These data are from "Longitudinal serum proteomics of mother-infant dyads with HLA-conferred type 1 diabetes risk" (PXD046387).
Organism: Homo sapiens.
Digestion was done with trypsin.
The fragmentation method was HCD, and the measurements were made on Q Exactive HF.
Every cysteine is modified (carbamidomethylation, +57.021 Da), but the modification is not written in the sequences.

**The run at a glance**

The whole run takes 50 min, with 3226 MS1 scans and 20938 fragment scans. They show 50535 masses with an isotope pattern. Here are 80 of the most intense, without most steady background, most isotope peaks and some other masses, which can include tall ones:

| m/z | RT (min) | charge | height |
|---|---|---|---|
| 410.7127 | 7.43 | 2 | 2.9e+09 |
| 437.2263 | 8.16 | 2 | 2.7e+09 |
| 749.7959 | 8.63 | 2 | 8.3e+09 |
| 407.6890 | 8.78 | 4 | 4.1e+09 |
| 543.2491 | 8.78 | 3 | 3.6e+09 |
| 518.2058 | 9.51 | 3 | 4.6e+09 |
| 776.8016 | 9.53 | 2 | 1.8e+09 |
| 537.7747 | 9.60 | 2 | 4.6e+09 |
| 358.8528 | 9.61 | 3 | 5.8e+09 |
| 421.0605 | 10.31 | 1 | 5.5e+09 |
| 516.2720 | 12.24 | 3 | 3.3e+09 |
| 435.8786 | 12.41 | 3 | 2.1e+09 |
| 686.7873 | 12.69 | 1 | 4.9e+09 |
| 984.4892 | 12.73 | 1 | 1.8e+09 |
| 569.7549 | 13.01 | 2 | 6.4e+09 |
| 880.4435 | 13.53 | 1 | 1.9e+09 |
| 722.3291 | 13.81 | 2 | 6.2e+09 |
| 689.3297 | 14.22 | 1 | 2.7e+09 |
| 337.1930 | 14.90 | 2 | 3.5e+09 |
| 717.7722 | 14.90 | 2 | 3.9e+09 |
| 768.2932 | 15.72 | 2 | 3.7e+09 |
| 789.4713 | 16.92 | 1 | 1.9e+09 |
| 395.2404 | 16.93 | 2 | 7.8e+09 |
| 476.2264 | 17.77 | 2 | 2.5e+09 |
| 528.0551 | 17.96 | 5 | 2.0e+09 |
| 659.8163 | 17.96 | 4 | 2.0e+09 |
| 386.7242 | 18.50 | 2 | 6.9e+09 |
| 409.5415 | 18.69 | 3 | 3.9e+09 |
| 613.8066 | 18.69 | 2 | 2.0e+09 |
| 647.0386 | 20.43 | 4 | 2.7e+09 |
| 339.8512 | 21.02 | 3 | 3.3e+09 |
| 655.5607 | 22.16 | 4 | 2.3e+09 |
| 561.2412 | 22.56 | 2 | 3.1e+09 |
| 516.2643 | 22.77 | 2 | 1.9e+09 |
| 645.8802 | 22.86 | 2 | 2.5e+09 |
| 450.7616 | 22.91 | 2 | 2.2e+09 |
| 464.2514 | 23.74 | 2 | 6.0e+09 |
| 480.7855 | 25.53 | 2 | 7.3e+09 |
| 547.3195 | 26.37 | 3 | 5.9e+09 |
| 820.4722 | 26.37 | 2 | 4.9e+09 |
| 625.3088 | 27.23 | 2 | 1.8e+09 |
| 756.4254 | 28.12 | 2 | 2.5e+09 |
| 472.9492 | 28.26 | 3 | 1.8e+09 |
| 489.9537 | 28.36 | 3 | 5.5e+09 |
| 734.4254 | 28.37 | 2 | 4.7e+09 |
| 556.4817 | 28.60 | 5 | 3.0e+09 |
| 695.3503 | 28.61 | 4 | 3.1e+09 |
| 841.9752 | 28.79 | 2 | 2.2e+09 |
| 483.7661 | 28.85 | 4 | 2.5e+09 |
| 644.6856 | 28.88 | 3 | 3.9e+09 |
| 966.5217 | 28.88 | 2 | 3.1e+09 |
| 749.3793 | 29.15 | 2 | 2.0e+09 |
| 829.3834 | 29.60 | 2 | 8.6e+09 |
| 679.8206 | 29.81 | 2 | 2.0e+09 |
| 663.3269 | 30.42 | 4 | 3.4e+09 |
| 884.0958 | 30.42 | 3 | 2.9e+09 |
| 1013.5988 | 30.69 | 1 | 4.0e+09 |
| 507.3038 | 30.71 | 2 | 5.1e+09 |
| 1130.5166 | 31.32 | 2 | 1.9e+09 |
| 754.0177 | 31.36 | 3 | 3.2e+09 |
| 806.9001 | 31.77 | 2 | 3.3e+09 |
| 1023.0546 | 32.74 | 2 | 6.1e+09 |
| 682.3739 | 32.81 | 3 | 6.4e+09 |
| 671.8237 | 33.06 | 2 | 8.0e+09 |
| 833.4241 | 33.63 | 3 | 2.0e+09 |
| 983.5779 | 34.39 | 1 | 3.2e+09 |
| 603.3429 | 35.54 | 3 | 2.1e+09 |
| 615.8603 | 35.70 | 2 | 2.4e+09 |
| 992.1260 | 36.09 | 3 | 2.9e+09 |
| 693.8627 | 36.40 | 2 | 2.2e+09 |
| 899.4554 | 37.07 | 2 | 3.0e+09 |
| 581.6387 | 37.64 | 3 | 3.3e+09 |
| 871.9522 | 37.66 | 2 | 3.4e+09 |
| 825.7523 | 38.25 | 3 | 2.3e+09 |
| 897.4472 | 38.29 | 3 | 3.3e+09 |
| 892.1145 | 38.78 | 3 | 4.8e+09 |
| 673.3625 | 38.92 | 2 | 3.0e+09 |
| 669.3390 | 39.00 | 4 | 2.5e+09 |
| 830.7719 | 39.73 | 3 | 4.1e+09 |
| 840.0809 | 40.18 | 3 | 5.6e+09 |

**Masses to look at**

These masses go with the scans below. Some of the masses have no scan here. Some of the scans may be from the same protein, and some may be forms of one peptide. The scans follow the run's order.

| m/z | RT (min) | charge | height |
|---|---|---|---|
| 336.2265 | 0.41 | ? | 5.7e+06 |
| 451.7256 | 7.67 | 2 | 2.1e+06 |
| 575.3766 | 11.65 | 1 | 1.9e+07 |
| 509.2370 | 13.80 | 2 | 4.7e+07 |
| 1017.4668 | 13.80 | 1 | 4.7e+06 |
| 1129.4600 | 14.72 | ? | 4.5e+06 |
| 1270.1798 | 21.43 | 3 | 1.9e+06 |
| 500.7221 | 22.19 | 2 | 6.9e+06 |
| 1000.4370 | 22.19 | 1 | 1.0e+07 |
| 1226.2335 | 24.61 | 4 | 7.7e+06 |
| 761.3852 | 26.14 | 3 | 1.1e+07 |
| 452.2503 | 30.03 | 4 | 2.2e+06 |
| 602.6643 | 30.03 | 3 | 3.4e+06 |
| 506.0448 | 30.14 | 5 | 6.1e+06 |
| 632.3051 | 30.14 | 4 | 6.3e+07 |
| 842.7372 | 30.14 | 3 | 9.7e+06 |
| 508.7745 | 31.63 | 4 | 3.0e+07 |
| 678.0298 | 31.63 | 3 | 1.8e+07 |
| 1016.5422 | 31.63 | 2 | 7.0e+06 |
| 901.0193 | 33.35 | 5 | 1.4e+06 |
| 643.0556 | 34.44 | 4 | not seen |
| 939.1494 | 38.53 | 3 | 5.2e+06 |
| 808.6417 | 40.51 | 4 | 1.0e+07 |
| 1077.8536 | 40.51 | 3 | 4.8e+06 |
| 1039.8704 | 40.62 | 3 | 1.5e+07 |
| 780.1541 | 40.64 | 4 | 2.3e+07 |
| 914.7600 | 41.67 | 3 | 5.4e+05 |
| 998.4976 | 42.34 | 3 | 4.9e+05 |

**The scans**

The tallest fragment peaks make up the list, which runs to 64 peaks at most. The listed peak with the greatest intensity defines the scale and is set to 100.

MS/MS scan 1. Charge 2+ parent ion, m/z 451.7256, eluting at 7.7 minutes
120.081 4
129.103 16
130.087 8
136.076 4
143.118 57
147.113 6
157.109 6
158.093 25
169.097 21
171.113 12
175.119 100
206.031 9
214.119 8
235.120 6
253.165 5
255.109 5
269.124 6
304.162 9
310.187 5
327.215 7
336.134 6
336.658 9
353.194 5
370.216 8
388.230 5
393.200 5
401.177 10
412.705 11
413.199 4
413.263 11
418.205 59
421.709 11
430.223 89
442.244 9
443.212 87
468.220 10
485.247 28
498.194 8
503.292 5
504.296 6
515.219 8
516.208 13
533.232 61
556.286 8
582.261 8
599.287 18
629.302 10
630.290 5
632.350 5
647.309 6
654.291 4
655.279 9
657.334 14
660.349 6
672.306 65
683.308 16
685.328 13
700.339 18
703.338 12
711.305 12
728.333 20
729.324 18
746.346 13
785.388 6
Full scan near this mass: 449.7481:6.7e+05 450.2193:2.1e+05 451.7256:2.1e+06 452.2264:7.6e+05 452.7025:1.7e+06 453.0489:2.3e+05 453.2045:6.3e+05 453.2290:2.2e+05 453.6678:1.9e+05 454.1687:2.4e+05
Rank 1: [+43.0058]-GIRDNER
Posterior probability: 0.90
Source protein: Gelsolin (GSN, P06396)
Ions assigned: y1 +R 175.119 | y2 +E 304.162 | y3 +N 418.205 | y4 +D 533.232 | b2 +[+43.0058]-GI 214.119 | b3 +R 370.216 | b4 +D 485.247 | b5 +N 599.287 | b6 +E 728.333 | y1-H2O 157.109 | y1-NH3 158.093 | y3-NH3 401.177 | y4-H2O 515.219 | y4-NH3 516.208 | y5-NH3 672.306 | y5-NH3²⁺ 336.658 | y6-NH3 785.388 | y6-NH3²⁺ 393.200 | b3-NH3 353.194 | b4-NH3 468.220 | b5-NH3 582.261 | b6-NH3 711.305 | a6 700.339 | p-NH3²⁺ 443.212

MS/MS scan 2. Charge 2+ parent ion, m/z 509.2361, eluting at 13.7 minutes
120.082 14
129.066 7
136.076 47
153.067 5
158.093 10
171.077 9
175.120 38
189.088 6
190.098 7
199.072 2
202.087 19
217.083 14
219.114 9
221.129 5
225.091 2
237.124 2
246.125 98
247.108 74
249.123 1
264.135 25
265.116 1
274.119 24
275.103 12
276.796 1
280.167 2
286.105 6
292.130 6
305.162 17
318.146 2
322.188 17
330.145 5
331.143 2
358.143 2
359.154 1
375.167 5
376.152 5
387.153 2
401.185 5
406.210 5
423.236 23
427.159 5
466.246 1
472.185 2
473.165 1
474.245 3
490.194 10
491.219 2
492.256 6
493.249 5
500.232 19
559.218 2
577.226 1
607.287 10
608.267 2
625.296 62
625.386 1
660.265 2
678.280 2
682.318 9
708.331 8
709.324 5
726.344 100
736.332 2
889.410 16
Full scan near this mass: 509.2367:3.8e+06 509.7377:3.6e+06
Rank 1: QYTDSTFR
Posterior probability: 0.99
Source protein: Ceruloplasmin (CP, P00450)
Ions assigned: y1 +R 175.120 | y2 +F 322.188 | y3 +T 423.236 | y5 +DS 625.296 | y6 +T 726.344 | y7 +Y 889.410 | b2 +QY 292.130 | y1-NH3 158.093 | y2-NH3 305.162 | y3-NH3 406.210 | y4-H2O 492.256 | y5-H2O 607.287 | y5-NH3 608.267 | y6-H2O 708.331 | y6-NH3 709.324 | b2-H2O 274.119 | b2-NH3 275.103 | b3-H2O 375.167 | b3-NH3 376.152 | b4-H2O 490.194 | b5-H2O 577.226 | b6-H2O 678.280 | a2 264.135 | p-H2O²⁺ 500.232 | ST-H2O internal 171.077 | ST internal 189.088 | TD-H2O internal 199.072 | TD internal 217.083 | TF-CO internal 221.129 | TF internal 249.123 | immonium F 120.082 | immonium Y 136.076

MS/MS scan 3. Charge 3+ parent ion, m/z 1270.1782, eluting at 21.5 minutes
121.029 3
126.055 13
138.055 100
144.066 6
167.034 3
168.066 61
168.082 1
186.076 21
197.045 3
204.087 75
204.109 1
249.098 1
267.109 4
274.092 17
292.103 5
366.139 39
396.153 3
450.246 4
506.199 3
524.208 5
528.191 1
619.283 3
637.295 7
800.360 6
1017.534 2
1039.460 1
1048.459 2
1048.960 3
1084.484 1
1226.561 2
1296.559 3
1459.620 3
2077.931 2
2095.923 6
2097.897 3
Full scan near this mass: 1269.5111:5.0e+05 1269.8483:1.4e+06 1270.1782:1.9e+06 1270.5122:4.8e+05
Rank 1: unknown

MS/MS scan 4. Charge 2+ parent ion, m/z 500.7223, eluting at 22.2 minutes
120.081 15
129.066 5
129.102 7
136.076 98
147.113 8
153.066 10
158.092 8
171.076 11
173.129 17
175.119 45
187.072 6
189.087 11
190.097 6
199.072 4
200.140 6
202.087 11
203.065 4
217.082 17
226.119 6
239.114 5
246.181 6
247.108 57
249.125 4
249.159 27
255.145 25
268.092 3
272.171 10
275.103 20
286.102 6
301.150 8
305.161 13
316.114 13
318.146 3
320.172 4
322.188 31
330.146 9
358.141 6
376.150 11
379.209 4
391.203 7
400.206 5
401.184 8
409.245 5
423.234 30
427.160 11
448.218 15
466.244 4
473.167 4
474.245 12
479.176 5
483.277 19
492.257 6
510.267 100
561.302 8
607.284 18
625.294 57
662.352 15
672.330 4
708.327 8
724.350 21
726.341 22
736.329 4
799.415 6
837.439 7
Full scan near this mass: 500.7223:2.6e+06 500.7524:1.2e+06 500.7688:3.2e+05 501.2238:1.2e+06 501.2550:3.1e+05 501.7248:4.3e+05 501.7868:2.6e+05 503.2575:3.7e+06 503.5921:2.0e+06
Against scan 2, this peptide measures about 17.03 Da lighter. Recurring here: that scan's y1, y2, y3, y5 and y6. Shifted by that mass: scan 2's b2 to 275.103.
Rank 1: [-17.0265]-QYTDSTFR
Posterior probability: 0.99
Source protein: Ceruloplasmin (CP, P00450)
Ions assigned: y1 +R 175.119 | y2 +F 322.188 | y3 +T 423.234 | y4 +S 510.267 | y5 +D 625.294 | y6 +T 726.341 | b2 +[-17.0265]-QY 275.103 | b3 +T 376.150 | y1-NH3 158.092 | y2-NH3 305.161 | y4-H2O 492.257 | y5-H2O 607.284 | y6-H2O 708.327 | b3-H2O 358.141 | b4-H2O 473.167 | a2 247.108 | ST-H2O internal 171.076 | ST internal 189.087 | TD-H2O internal 199.072 | DS internal 203.065 | TD internal 217.082 | TF internal 249.125 | immonium F 120.081 | immonium Y 136.076

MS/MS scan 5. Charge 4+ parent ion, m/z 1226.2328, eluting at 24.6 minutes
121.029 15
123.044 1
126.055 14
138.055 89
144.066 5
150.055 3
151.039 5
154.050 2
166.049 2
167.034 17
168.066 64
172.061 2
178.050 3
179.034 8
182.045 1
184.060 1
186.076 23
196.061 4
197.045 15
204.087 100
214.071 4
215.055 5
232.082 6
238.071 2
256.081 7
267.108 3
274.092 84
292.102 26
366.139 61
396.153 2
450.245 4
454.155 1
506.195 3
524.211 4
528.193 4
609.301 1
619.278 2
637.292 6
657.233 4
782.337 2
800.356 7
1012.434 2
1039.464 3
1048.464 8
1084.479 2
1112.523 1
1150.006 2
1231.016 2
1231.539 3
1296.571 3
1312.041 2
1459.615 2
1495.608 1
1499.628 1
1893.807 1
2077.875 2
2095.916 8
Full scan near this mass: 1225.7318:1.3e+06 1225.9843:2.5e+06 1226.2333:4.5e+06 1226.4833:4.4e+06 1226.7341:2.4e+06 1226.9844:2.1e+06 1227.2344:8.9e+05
Rank 1: EHEGAIYPDNTTDFQR carrying about 3009 Da of N-glycan of unsettled composition
Posterior probability: 0.90
Source protein: Ceruloplasmin (CP, P00450)
Ions assigned: y3 +FQR 450.245 | b2 +EH 267.108 | b3 +E 396.153 | b5 +GA 524.211 | b6 +I 637.292 | b7 +Y 800.356 | b9 +PD 1012.434 | b5-H2O 506.195 | b6-H2O 619.278 | b7-H2O 782.337 | a6 609.301 | HexNAc fragment oxonium 138.055 | HexNAc fragment oxonium 144.066 | HexNAc-2H2O oxonium 168.066 | HexNAc-H2O oxonium 186.076 | HexNAc oxonium 204.087 | NeuAc-H2O oxonium 274.092 | NeuAc oxonium 292.102 | HexHexNAc oxonium 366.139 | Hex2HexNAc oxonium 528.193 | HexHexNAcNeuAc oxonium 657.233 | Y1²⁺ 1048.464 | Y2²⁺ 1150.006 | Y3²⁺ 1231.016 | Y1 2095.916

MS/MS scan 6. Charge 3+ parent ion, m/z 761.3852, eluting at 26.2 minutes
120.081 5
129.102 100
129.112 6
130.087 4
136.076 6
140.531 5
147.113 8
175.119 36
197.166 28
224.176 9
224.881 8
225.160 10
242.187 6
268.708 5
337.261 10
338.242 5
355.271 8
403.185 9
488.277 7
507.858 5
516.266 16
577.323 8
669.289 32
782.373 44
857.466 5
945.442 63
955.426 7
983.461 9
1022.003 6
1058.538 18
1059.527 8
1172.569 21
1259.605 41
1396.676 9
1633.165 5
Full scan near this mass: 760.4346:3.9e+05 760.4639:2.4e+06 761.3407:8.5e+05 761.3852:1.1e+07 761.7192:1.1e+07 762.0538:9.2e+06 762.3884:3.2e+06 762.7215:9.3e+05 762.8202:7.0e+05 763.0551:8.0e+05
Rank 1: KLISVDTEHSNIYLQN[-17.0265]GPDR
Posterior probability: 0.55
Alternatives: KLISVDTEHSNIYLQ[-17.0265]NGPDR (0.20)
Source protein: Ceruloplasmin (CP, P00450), if the peptide is right
Ions assigned under the best match: y1 +R 175.119 | y6 669.289 | y7 +L 782.373 | y8 +Y 945.442 | y9 +I 1058.538 | y10 +N 1172.569 | y11 +S 1259.605 | y12 +H 1396.676 | b2 +KL 242.187 | b3 +I 355.271 | y17-H2O²⁺ 955.426 | b2-H2O 224.176 | b2-NH3 225.160 | b3-H2O 337.261 | b3-NH3 338.242 | SVDT internal 403.185 | immonium R 129.112 | immonium Y 136.076

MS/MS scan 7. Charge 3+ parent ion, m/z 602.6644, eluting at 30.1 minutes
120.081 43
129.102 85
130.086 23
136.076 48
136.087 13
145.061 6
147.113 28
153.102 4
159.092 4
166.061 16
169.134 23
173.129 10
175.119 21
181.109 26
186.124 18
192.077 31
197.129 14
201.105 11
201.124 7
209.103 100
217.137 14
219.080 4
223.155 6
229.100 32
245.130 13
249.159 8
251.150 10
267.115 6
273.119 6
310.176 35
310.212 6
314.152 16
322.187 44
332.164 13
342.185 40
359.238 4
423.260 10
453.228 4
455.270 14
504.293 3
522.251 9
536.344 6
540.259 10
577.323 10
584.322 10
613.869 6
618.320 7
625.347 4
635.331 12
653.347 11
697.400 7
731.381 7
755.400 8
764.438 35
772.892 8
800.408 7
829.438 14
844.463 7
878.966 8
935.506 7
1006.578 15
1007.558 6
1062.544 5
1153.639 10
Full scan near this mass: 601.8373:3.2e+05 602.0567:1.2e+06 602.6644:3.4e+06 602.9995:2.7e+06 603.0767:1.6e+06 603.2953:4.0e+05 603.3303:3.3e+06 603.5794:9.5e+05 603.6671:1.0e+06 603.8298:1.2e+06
Rank 1: AHLMSLFGGKPMIIYK
Posterior probability: 0.99
Source protein: Gelsolin (GSN, P06396)
Ions assigned: y1 +K 147.113 | y2 +Y 310.176 | y3 +I 423.260 | y4 +I 536.344 | y6 +PM 764.438 | y9 +GGK 1006.578 | y10 +F 1153.639 | y10²⁺ 577.323 | b2 +AH 209.103 | b3 +L 322.187 | b4 +M 453.228 | b5 +S 540.259 | b6 +L 653.347 | b7 +F 800.408 | y1-H2O 129.102 | y1-NH3 130.086 | y11-NH3²⁺ 625.347 | b5-H2O 522.251 | b6-H2O 635.331 | a2 181.109 | SL-CO internal 173.129 | GK internal 186.124 | PM-CO internal 201.105 | SL internal 201.124 | LM-CO internal 217.137 | MS internal 219.080 | HL-CO internal 223.155 | PM internal 229.100 | LM internal 245.130 | HL internal 251.150 | LMS-H2O internal 314.152 | LMS internal 332.164 | PMI internal 342.185 | PMII internal 455.270 | immonium F 120.081 | immonium Y 136.076

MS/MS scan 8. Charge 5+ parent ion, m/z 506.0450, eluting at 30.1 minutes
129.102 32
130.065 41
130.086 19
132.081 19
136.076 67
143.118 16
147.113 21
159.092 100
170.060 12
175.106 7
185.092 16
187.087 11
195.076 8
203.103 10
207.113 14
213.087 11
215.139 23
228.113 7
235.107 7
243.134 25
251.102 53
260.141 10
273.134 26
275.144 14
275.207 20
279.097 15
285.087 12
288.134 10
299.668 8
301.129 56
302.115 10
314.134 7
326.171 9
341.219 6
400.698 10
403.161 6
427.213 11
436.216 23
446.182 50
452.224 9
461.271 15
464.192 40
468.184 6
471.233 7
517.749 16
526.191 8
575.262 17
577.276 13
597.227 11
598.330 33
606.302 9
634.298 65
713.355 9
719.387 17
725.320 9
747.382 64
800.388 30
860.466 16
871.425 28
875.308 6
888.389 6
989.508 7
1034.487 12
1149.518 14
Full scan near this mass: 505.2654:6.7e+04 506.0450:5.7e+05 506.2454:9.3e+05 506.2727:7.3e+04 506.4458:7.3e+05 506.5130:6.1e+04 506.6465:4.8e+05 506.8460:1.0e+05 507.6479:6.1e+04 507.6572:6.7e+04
Rank 1: HYYIGIIETTWDYASDHGEKK
Posterior probability: 0.99
Source protein: Ceruloplasmin (CP, P00450)
Ions assigned: y1 +K 147.113 | y2 +K 275.207 | y4 +GE 461.271 | y5 +H 598.330 | y5²⁺ 299.668 | y6 +D 713.355 | y7 +S 800.388 | y7²⁺ 400.698 | y8 +A 871.425 | y8²⁺ 436.216 | y9 +Y 1034.487 | y9²⁺ 517.749 | y10 +D 1149.518 | y10²⁺ 575.262 | b2 +HY 301.129 | b3 +Y 464.192 | b4 +I 577.276 | b5 +G 634.298 | b6 +I 747.382 | b7 +I 860.466 | b8 +E 989.508 | y1-H2O 129.102 | y1-NH3 130.086 | y8-H2O²⁺ 427.213 | b3-H2O 446.182 | a2 273.134 | a5 606.302 | a6 719.387 | TT-CO internal 175.106 | TT-H2O internal 185.092 | TT internal 203.103 | YA-CO internal 207.113 | IE-CO internal 215.139 | YA internal 235.107 | IE internal 243.134 | DY-CO internal 251.102 | TW-CO internal 260.141 | DY internal 279.097 | TW internal 288.134 | WD internal 302.115 | TWD internal 403.161 | HGEK internal 452.224 | immonium Y 136.076 | immonium W 159.092

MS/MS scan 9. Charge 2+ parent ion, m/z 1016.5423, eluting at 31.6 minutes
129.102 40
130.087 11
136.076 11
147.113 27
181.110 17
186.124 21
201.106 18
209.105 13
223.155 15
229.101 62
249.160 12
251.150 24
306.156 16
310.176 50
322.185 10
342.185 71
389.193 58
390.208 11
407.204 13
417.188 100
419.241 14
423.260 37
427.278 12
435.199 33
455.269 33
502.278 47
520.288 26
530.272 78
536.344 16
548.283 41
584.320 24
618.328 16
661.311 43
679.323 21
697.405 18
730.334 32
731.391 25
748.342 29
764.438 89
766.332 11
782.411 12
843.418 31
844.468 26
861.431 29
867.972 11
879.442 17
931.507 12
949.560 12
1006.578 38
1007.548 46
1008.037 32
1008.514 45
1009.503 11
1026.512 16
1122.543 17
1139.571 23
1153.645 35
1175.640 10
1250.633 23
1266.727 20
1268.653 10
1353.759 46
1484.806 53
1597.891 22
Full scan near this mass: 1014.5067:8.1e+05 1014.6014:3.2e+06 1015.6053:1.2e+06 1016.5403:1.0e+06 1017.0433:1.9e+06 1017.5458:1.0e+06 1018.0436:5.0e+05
Compared with scan 7, this peptide measures about 226.10 Da heavier. Shared peaks include scan 7's y1, y2, y3, y4, y6, y9 and y10. Shifted by that mass: that scan's b2 to 435.199 (b4 here), b3 to 548.283 (b5 here), b4 to 679.323 (b6 here), b6 to 879.442 (b8 here), b7 to 1026.512 (b9 here).
Rank 1: EPAHLMSLFGGKPMIIYK
Posterior probability: 0.99
Source protein: Gelsolin (GSN, P06396)
Ions assigned: y1 +K 147.113 | y2 +Y 310.176 | y3 +I 423.260 | y4 +I 536.344 | y6 +PM 764.438 | y8 +GK 949.560 | y9 +G 1006.578 | y10 +F 1153.645 | y11 +L 1266.727 | y12 +S 1353.759 | y13 +M 1484.806 | y14 +L 1597.891 | y15²⁺ +H 867.972 | b4 435.199 | b5 +L 548.283 | b6 +M 679.323 | b8 +SL 879.442 | b9 +F 1026.512 | b12 +GGK 1268.653 | y1-H2O 129.102 | y1-NH3 130.087 | b4-H2O 417.188 | b5-H2O 530.272 | b6-H2O 661.311 | b7-H2O 748.342 | b8-H2O 861.431 | b11-H2O 1122.543 | b12-H2O 1250.633 | a4 407.204 | a5 520.288 | p-NH3²⁺ 1008.037 | AH-CO internal 181.110 | GK internal 186.124 | PM-CO internal 201.106 | AH internal 209.105 | HL-CO internal 223.155 | PM internal 229.101 | HL internal 251.150 | PAH internal 306.156 | AHL internal 322.185 | PMI internal 342.185 | PAHL internal 419.241 | PMII internal 455.269 | PMIIY internal 618.328 | immonium Y 136.076

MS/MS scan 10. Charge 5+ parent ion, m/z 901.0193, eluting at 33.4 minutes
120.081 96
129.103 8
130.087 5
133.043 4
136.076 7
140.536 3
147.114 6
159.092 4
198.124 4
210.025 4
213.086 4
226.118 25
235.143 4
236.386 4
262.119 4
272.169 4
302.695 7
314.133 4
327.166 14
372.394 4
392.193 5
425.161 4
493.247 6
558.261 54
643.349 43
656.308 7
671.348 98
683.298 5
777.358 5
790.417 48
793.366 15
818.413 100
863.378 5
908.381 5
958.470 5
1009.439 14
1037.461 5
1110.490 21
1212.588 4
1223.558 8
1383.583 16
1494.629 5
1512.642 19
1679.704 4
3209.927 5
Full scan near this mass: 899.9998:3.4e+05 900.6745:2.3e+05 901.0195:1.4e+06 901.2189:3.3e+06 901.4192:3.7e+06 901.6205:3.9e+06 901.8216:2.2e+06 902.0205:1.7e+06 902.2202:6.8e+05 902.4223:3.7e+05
Rank 1: RDTANLFPQTSLTLHM[+15.9949]WPDTEGTFNVECLTTDHYTGGMK
Posterior probability: 0.90
Source protein: Ceruloplasmin (CP, P00450)
Ions assigned: y1 +K 147.114 | y4 +GGM 392.193 | y5 +T 493.247 | y6 +Y 656.308 | y7 +H 793.366 | y8 +D 908.381 | y9 +T 1009.439 | y10 +T 1110.490 | y11 +L 1223.558 | y12 +C 1383.583 | y13 +E 1512.642 | y15²⁺ +NV 863.378 | b5 558.261 | b6 +L 671.348 | b7 +F 818.413 | y1-H2O 129.103 | y1-NH3 130.087 | y12-H2O²⁺ 683.298 | y13-H2O 1494.629 | b6-H2O²⁺ 327.166 | a6 643.349 | a7 790.417 | PQ-CO internal 198.124 | PD internal 213.086 | PQ internal 226.118 | FN internal 262.119 | PDT internal 314.133 | immonium F 120.081 | immonium C(cam) 133.043 | immonium Y 136.076 | immonium W 159.092

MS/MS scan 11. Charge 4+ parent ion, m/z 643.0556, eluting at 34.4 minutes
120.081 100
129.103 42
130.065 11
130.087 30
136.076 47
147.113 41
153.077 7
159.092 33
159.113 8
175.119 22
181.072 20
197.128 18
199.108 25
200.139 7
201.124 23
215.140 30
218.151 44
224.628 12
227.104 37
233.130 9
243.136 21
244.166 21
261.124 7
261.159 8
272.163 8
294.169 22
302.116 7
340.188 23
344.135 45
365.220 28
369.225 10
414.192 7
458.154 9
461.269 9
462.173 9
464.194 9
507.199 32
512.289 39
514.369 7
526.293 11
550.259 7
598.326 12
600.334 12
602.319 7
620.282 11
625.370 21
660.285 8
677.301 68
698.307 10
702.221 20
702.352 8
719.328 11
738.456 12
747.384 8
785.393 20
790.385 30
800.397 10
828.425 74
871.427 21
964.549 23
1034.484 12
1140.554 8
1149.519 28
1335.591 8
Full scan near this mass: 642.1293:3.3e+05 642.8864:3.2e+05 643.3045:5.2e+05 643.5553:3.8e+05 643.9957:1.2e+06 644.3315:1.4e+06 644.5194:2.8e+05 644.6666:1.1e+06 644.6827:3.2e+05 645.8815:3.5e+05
Against scan 8, this peptide measures about 43.00 Da heavier. Shared peaks include that scan's y1, y4, y5, y7, y8, y9 and y10. Shifted by that mass: scan 8's b2 to 344.135, b3 to 507.199, b4 to 620.282, b5 to 677.301, b6 to 790.385.
Rank 1: [+43.0058]-HYYIGIIETTWDYASDHGEKK
Posterior probability: 0.85
Source protein: Ceruloplasmin (CP, P00450)
Ions assigned: y1 +K 147.113 | y4 +GEK 461.269 | y5 +H 598.326 | y7 +SD 800.397 | y8 +A 871.427 | y9 +Y 1034.484 | y10 +D 1149.519 | y11 +W 1335.591 | b1 +[+43.0058]-H 181.072 | b2 +Y 344.135 | b3 +Y 507.199 | b4 +I 620.282 | b5 +G 677.301 | b6 +I 790.385 | y1-H2O 129.103 | y1-NH3 130.087 | a1 153.077 | immonium Y 136.076 | immonium W 159.092

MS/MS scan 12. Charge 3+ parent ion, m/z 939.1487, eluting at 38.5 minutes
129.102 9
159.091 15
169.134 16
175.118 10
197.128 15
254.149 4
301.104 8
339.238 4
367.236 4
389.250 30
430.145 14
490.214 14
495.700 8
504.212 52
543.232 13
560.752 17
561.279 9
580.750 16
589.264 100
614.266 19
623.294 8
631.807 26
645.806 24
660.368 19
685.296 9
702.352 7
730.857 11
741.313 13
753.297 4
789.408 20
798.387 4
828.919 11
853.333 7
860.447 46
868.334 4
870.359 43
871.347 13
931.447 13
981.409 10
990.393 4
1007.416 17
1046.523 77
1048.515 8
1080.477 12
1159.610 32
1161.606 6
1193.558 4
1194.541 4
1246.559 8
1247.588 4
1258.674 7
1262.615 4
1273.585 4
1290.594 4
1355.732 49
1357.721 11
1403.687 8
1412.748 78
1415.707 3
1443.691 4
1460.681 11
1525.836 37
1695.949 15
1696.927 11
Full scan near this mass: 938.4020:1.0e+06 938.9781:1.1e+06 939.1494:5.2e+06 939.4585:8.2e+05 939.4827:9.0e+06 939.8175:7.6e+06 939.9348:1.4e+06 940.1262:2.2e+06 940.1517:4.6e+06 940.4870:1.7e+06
Rank 1: [+43.0058]-ERGPEEEHLGILGPVIWAEVGDTIR
Posterior probability: 0.45
Source protein: Ceruloplasmin (CP, P00450), if the peptide is right
Ions assigned: y1 +R 175.118 | y3 +TI 389.250 | y6 +VGD 660.368 | y7 +E 789.408 | y8 +A 860.447 | y9 +W 1046.523 | y10 +I 1159.610 | y11 +V 1258.674 | y12 +P 1355.732 | y13 +G 1412.748 | y14 +L 1525.836 | y16 +GI 1695.949 | b6 741.313 | b7 +E 870.359 | b8 +H 1007.416 | b8²⁺ 504.212 | b9²⁺ +L 560.752 | b10²⁺ +G 589.264 | b11 +I 1290.594 | b11²⁺ 645.806 | b12 +L 1403.687 | b12²⁺ 702.352 | b13²⁺ +G 730.857 | b15²⁺ +PV 828.919 | b7-NH3 853.333 | b8-NH3 990.393 | b8-NH3²⁺ 495.700 | b10-NH3²⁺ 580.750 | b11-NH3 1273.585 | b13-NH3 1443.691 | a11 1262.615 | PV-CO internal 169.134 | PV internal 197.128 | GPV internal 254.149 | LGPV internal 367.236 | immonium W 159.091

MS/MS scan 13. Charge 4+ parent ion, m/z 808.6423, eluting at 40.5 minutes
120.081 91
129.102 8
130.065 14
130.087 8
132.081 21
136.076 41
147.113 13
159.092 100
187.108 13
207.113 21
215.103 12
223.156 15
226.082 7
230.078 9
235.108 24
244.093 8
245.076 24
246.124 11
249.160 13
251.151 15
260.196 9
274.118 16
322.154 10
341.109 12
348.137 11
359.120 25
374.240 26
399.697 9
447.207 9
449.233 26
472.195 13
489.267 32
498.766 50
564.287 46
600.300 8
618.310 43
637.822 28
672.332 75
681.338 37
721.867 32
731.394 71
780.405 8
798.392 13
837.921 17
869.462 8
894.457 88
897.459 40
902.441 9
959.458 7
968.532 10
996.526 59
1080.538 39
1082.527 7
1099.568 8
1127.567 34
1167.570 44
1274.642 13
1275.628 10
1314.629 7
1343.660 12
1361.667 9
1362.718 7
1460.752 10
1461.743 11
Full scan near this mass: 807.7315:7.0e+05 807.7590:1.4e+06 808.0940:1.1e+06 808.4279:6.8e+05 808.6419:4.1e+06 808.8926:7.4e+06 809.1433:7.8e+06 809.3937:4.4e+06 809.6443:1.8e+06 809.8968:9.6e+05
Rank 1: HIDREFVVMFSVVDENFSWYLEDNIK
Posterior probability: 0.99
Source protein: Ceruloplasmin (CP, P00450)
Ions assigned: y1 +K 147.113 | y2 +I 260.196 | y3 +N 374.240 | y4 +D 489.267 | y5 +E 618.310 | y6 +L 731.394 | y7 +Y 894.457 | y8 +W 1080.538 | y9 +S 1167.570 | y10 +F 1314.629 | b2 +HI 251.151 | b6 798.392 | b6²⁺ 399.697 | b7 +V 897.459 | b7²⁺ 449.233 | b8 +V 996.526 | b8²⁺ 498.766 | b9 +M 1127.567 | b9²⁺ 564.287 | b10 +F 1274.642 | b10²⁺ 637.822 | b11 +S 1361.667 | b11²⁺ 681.338 | b13²⁺ +VV 780.405 | b14²⁺ +D 837.921 | b15²⁺ +E 902.441 | b16²⁺ +N 959.458 | y1-H2O 129.102 | y1-NH3 130.087 | y5-H2O 600.300 | b11-H2O 1343.660 | b11-H2O²⁺ 672.332 | b12-H2O²⁺ 721.867 | a2 223.156 | a7 869.462 | a8 968.532 | a9 1099.568 | SV internal 187.108 | FS-CO internal 207.113 | VD internal 215.103 | EN-H2O internal 226.082 | DN internal 230.078 | FS internal 235.108 | EN internal 244.093 | DE internal 245.076 | SW-CO internal 246.124 | SW internal 274.118 | DEN-H2O internal 341.109 | DEN internal 359.120 | immonium F 120.081 | immonium Y 136.076 | immonium W 159.092

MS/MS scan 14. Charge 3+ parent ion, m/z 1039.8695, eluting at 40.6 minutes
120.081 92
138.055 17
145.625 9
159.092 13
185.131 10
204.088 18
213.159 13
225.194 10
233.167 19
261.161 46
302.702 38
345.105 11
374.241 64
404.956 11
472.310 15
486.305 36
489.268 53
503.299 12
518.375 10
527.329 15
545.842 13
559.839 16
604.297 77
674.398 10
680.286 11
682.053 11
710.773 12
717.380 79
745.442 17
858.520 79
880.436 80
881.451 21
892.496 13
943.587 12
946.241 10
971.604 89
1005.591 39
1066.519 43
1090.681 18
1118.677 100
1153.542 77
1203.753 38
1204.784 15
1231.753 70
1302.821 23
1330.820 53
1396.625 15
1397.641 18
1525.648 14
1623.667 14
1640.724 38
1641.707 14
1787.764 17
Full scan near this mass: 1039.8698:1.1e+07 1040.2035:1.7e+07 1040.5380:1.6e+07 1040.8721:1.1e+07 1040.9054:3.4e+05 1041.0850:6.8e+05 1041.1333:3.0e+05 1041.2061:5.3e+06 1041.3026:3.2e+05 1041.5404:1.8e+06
Rank 1: RKLEFALLFLVFDENESWYLDDNIK
Posterior probability: 0.99
Source protein: Ceruloplasmin (CP, P00450)
Ions assigned: y3 +NIK 374.241 | y4 +D 489.268 | y5 +D 604.297 | y6 +L 717.380 | y7 +Y 880.436 | y8 +W 1066.519 | y9 +S 1153.542 | y11 +NE 1396.625 | y13 +DE 1640.724 | y14 +F 1787.764 | b4 527.329 | b5 +F 674.398 | b6 +A 745.442 | b7 +L 858.520 | b8 +L 971.604 | b8²⁺ 486.305 | b9 +F 1118.677 | b9²⁺ 559.839 | b10 +L 1231.753 | b11 +V 1330.820 | y13-NH3 1623.667 | a9 1090.681 | a10 1203.753 | a11 1302.821 | LV internal 213.159 | LF-CO internal 233.167 | LF internal 261.161 | DDN internal 345.105 | immonium F 120.081 | immonium W 159.092

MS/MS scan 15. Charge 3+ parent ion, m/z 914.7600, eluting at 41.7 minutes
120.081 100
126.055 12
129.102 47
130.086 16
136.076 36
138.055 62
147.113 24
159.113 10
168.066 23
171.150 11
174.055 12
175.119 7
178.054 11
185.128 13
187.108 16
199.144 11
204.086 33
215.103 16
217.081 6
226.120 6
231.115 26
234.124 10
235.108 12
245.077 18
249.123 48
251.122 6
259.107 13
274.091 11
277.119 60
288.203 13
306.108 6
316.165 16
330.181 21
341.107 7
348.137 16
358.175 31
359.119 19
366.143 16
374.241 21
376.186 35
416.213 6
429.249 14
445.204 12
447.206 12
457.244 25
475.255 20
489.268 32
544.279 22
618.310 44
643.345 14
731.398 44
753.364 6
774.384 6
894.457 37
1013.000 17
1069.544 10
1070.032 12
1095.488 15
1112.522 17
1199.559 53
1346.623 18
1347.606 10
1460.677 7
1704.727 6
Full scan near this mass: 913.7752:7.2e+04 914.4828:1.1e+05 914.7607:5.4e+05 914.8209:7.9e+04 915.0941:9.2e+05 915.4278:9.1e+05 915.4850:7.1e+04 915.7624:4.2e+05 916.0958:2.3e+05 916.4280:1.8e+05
Against scan 13, the neutral mass is about 489.28 Da lighter. Recurring here: scan 13's y1, y3, y4, y5, y6 and y7.
Rank 1: EFVVMFSVVDENFSW[+31.9898]YLEDNIK
Posterior probability: 0.90
Source protein: Ceruloplasmin (CP, P00450)
Ions assigned: y1 +K 147.113 | y3 +NI 374.241 | y4 +D 489.268 | y5 +E 618.310 | y6 +L 731.398 | y7 +Y 894.457 | y8 +W[+31.9898] 1112.522 | y9 +S 1199.559 | y10 +F 1346.623 | y11 +N 1460.677 | y13 +DE 1704.727 | b2 +EF 277.119 | b3 +V 376.186 | b4 +V 475.255 | b6 +MF 753.364 | y1-H2O 129.102 | y1-NH3 130.086 | b2-H2O 259.107 | b3-H2O 358.175 | b4-H2O 457.244 | a2 249.123 | SV-CO internal 159.113 | VV-CO internal 171.150 | SV internal 187.108 | VV internal 199.144 | VD internal 215.103 | DE-CO internal 217.081 | VM internal 231.115 | FS internal 235.108 | DE internal 245.077 | SW[+31.9898] internal 306.108 | DEN-H2O internal 341.107 | DEN internal 359.119 | immonium F 120.081 | immonium Y 136.076

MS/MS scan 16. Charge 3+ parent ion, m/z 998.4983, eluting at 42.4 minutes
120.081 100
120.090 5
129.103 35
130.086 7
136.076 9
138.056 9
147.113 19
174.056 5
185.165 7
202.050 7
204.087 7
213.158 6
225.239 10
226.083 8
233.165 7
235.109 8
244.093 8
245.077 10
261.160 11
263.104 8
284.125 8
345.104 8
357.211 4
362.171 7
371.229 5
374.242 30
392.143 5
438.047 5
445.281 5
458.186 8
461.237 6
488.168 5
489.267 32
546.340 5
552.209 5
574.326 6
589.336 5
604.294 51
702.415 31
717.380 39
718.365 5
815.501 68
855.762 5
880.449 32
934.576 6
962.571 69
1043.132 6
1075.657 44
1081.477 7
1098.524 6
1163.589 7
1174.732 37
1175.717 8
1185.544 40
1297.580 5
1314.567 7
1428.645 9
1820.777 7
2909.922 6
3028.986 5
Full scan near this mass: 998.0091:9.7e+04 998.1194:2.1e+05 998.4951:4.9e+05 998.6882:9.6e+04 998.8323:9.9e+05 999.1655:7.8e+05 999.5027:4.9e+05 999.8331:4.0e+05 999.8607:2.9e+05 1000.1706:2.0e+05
Against scan 14, the neutral mass is about 124.11 Da lighter. Shared peaks include scan 14's y3, y4, y5, y6 and y7.
Rank 1: KLEFALLFLVFDENESW[+31.9898]YLDDNIK
Posterior probability: 0.90
Source protein: Ceruloplasmin (CP, P00450)
Ions assigned: y1 +K 147.113 | y3 +NI 374.242 | y4 +D 489.267 | y5 +D 604.294 | y6 +L 717.380 | y7 +Y 880.449 | y9 +SW[+31.9898] 1185.544 | y11 +NE 1428.645 | b3 +KLE 371.229 | b5 +FA 589.336 | b6 +L 702.415 | b7 +L 815.501 | b8 +F 962.571 | b9 +L 1075.657 | b10 +V 1174.732 | y1-H2O 129.103 | y1-NH3 130.086 | y3-NH3 357.211 | y8-NH3 1081.477 | a8 934.576 | LV-CO internal 185.165 | LV internal 213.158 | EN-H2O internal 226.083 | LF-CO internal 233.165 | FD-CO internal 235.109 | EN internal 244.093 | DE internal 245.077 | LF internal 261.160 | FD internal 263.104 | DDN internal 345.104 | VFD internal 362.171 | FDE internal 392.143 | FALL internal 445.281 | LDDN internal 458.186 | LEFA internal 461.237 | immonium F 120.081 | immonium Y 136.076

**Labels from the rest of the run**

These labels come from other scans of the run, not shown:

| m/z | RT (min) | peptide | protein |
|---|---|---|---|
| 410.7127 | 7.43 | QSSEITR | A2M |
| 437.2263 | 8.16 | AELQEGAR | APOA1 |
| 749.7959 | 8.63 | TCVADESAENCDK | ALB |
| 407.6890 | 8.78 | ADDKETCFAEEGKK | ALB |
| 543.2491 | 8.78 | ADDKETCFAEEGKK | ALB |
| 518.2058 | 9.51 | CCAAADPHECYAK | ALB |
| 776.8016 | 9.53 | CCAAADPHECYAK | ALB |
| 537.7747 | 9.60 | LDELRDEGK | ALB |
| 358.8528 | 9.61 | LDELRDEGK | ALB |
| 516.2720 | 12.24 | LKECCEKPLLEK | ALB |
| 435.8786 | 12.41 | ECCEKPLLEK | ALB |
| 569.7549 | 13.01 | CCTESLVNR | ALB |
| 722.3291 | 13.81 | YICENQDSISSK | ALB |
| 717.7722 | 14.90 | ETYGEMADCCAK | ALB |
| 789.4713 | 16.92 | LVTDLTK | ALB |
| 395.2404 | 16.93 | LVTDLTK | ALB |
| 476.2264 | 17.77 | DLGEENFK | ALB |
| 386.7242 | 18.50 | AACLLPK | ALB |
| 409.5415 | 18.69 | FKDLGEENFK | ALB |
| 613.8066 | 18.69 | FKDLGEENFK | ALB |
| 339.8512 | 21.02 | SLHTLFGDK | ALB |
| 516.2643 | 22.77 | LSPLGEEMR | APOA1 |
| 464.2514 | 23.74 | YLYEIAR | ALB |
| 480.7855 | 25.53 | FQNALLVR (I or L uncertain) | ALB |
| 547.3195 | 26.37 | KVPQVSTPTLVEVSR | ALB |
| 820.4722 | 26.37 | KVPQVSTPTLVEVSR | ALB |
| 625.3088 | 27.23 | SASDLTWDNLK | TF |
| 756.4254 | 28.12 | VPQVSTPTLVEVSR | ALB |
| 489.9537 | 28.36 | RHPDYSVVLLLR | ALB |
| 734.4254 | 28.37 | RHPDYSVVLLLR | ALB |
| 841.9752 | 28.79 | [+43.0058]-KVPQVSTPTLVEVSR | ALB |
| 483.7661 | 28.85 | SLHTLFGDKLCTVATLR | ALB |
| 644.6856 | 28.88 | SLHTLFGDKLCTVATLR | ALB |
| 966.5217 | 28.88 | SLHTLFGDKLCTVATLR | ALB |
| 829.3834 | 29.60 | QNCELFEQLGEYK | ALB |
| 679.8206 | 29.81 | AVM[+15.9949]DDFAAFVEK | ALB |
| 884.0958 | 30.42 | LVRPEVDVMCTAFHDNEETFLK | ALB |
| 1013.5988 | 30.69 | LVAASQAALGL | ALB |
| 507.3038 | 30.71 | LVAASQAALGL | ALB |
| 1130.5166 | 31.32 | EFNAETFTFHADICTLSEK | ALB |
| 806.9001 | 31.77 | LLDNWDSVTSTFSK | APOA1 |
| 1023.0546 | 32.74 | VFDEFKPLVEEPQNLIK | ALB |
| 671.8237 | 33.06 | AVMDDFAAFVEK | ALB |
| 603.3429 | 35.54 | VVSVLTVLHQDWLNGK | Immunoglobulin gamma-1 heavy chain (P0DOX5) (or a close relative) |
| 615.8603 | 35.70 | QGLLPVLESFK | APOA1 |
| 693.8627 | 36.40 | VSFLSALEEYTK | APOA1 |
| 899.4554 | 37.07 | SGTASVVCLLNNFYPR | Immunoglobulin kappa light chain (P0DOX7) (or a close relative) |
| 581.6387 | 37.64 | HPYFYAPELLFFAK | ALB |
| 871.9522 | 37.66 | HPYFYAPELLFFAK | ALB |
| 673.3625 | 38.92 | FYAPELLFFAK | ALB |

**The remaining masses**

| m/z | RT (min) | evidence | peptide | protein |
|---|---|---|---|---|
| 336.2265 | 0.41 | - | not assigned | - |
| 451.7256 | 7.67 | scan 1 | [+43.0058]-GIRDNER | GSN |
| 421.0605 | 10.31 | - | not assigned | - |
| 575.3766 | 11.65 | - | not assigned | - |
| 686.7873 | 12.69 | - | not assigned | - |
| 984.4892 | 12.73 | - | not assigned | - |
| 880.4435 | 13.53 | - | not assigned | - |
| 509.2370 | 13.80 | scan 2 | QYTDSTFR | CP |
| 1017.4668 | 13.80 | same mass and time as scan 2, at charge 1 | QYTDSTFR | CP |
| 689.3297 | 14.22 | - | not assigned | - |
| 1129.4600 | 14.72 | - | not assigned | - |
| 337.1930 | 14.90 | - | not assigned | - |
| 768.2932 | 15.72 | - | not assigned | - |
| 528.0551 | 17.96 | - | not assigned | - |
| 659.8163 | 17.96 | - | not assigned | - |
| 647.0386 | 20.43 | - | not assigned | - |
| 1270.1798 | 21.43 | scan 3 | not assigned | - |
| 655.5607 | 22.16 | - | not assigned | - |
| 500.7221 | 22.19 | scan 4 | [-17.0265]-QYTDSTFR | CP |
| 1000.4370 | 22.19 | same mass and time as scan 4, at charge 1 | [-17.0265]-QYTDSTFR | CP |
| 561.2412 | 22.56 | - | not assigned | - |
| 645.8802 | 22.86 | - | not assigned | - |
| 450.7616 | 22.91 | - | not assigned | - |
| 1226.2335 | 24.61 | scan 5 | EHEGAIYPDNTTDFQR plus an N-glycan near 3009 Da; its composition is open | CP |
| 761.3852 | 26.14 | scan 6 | KLISVDTEHSNIYLQN[-17.0265]GPDR (uncertain) | CP, if the peptide is right |
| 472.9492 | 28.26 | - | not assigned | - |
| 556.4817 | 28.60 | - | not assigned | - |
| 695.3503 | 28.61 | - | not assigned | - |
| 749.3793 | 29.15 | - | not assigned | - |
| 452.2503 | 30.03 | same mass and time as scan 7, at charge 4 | AHLMSLFGGKPMIIYK | GSN |
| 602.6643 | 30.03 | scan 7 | AHLMSLFGGKPMIIYK | GSN |
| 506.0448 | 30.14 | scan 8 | HYYIGIIETTWDYASDHGEKK | CP |
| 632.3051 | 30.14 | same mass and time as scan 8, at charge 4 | HYYIGIIETTWDYASDHGEKK | CP |
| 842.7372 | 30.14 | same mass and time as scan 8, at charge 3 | HYYIGIIETTWDYASDHGEKK | CP |
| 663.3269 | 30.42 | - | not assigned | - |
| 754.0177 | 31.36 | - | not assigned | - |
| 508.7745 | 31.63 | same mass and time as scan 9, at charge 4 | EPAHLMSLFGGKPMIIYK | GSN |
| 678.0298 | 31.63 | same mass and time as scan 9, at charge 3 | EPAHLMSLFGGKPMIIYK | GSN |
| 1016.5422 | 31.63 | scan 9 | EPAHLMSLFGGKPMIIYK | GSN |
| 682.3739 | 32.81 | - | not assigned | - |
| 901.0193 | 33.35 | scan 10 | RDTANLFPQTSLTLHM[+15.9949]WPDTEGTFNVECLTTDHYTGGMK | CP |
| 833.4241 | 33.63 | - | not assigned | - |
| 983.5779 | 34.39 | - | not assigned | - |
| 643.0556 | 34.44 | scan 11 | [+43.0058]-HYYIGIIETTWDYASDHGEKK | CP |
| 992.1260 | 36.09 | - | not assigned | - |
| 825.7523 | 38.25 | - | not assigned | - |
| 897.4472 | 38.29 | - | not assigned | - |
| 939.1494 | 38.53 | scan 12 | [+43.0058]-ERGPEEEHLGILGPVIWAEVGDTIR (only a guess) | CP, if the peptide is right |
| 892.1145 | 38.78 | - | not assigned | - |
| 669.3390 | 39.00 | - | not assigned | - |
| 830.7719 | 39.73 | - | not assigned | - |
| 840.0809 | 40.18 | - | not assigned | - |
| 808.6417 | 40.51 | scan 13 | HIDREFVVMFSVVDENFSWYLEDNIK | CP |
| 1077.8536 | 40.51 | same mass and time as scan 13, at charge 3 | HIDREFVVMFSVVDENFSWYLEDNIK | CP |
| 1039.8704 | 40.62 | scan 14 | RKLEFALLFLVFDENESWYLDDNIK | CP |
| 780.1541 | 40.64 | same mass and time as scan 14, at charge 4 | RKLEFALLFLVFDENESWYLDDNIK | CP |
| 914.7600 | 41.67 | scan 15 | EFVVMFSVVDENFSW[+31.9898]YLEDNIK | CP |
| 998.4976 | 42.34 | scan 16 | KLEFALLFLVFDENESW[+31.9898]YLDDNIK | CP |

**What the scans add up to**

- Scans 1, 7 and 9: 3 peptides of Gelsolin (GSN, P06396). These scans cover residues 246-252 and 531-548 of its 782 residues.
- Scans 2, 4, 5, 8, 10, 11, 13, 14, 15 and 16: 8 peptides of Ceruloplasmin (CP, P00450). These scans cover residues 23-43, 129-144, 212-237, 672-710, 786-793 and 912-936 of its 1065 residues. Scans 6 and 12 may belong here too.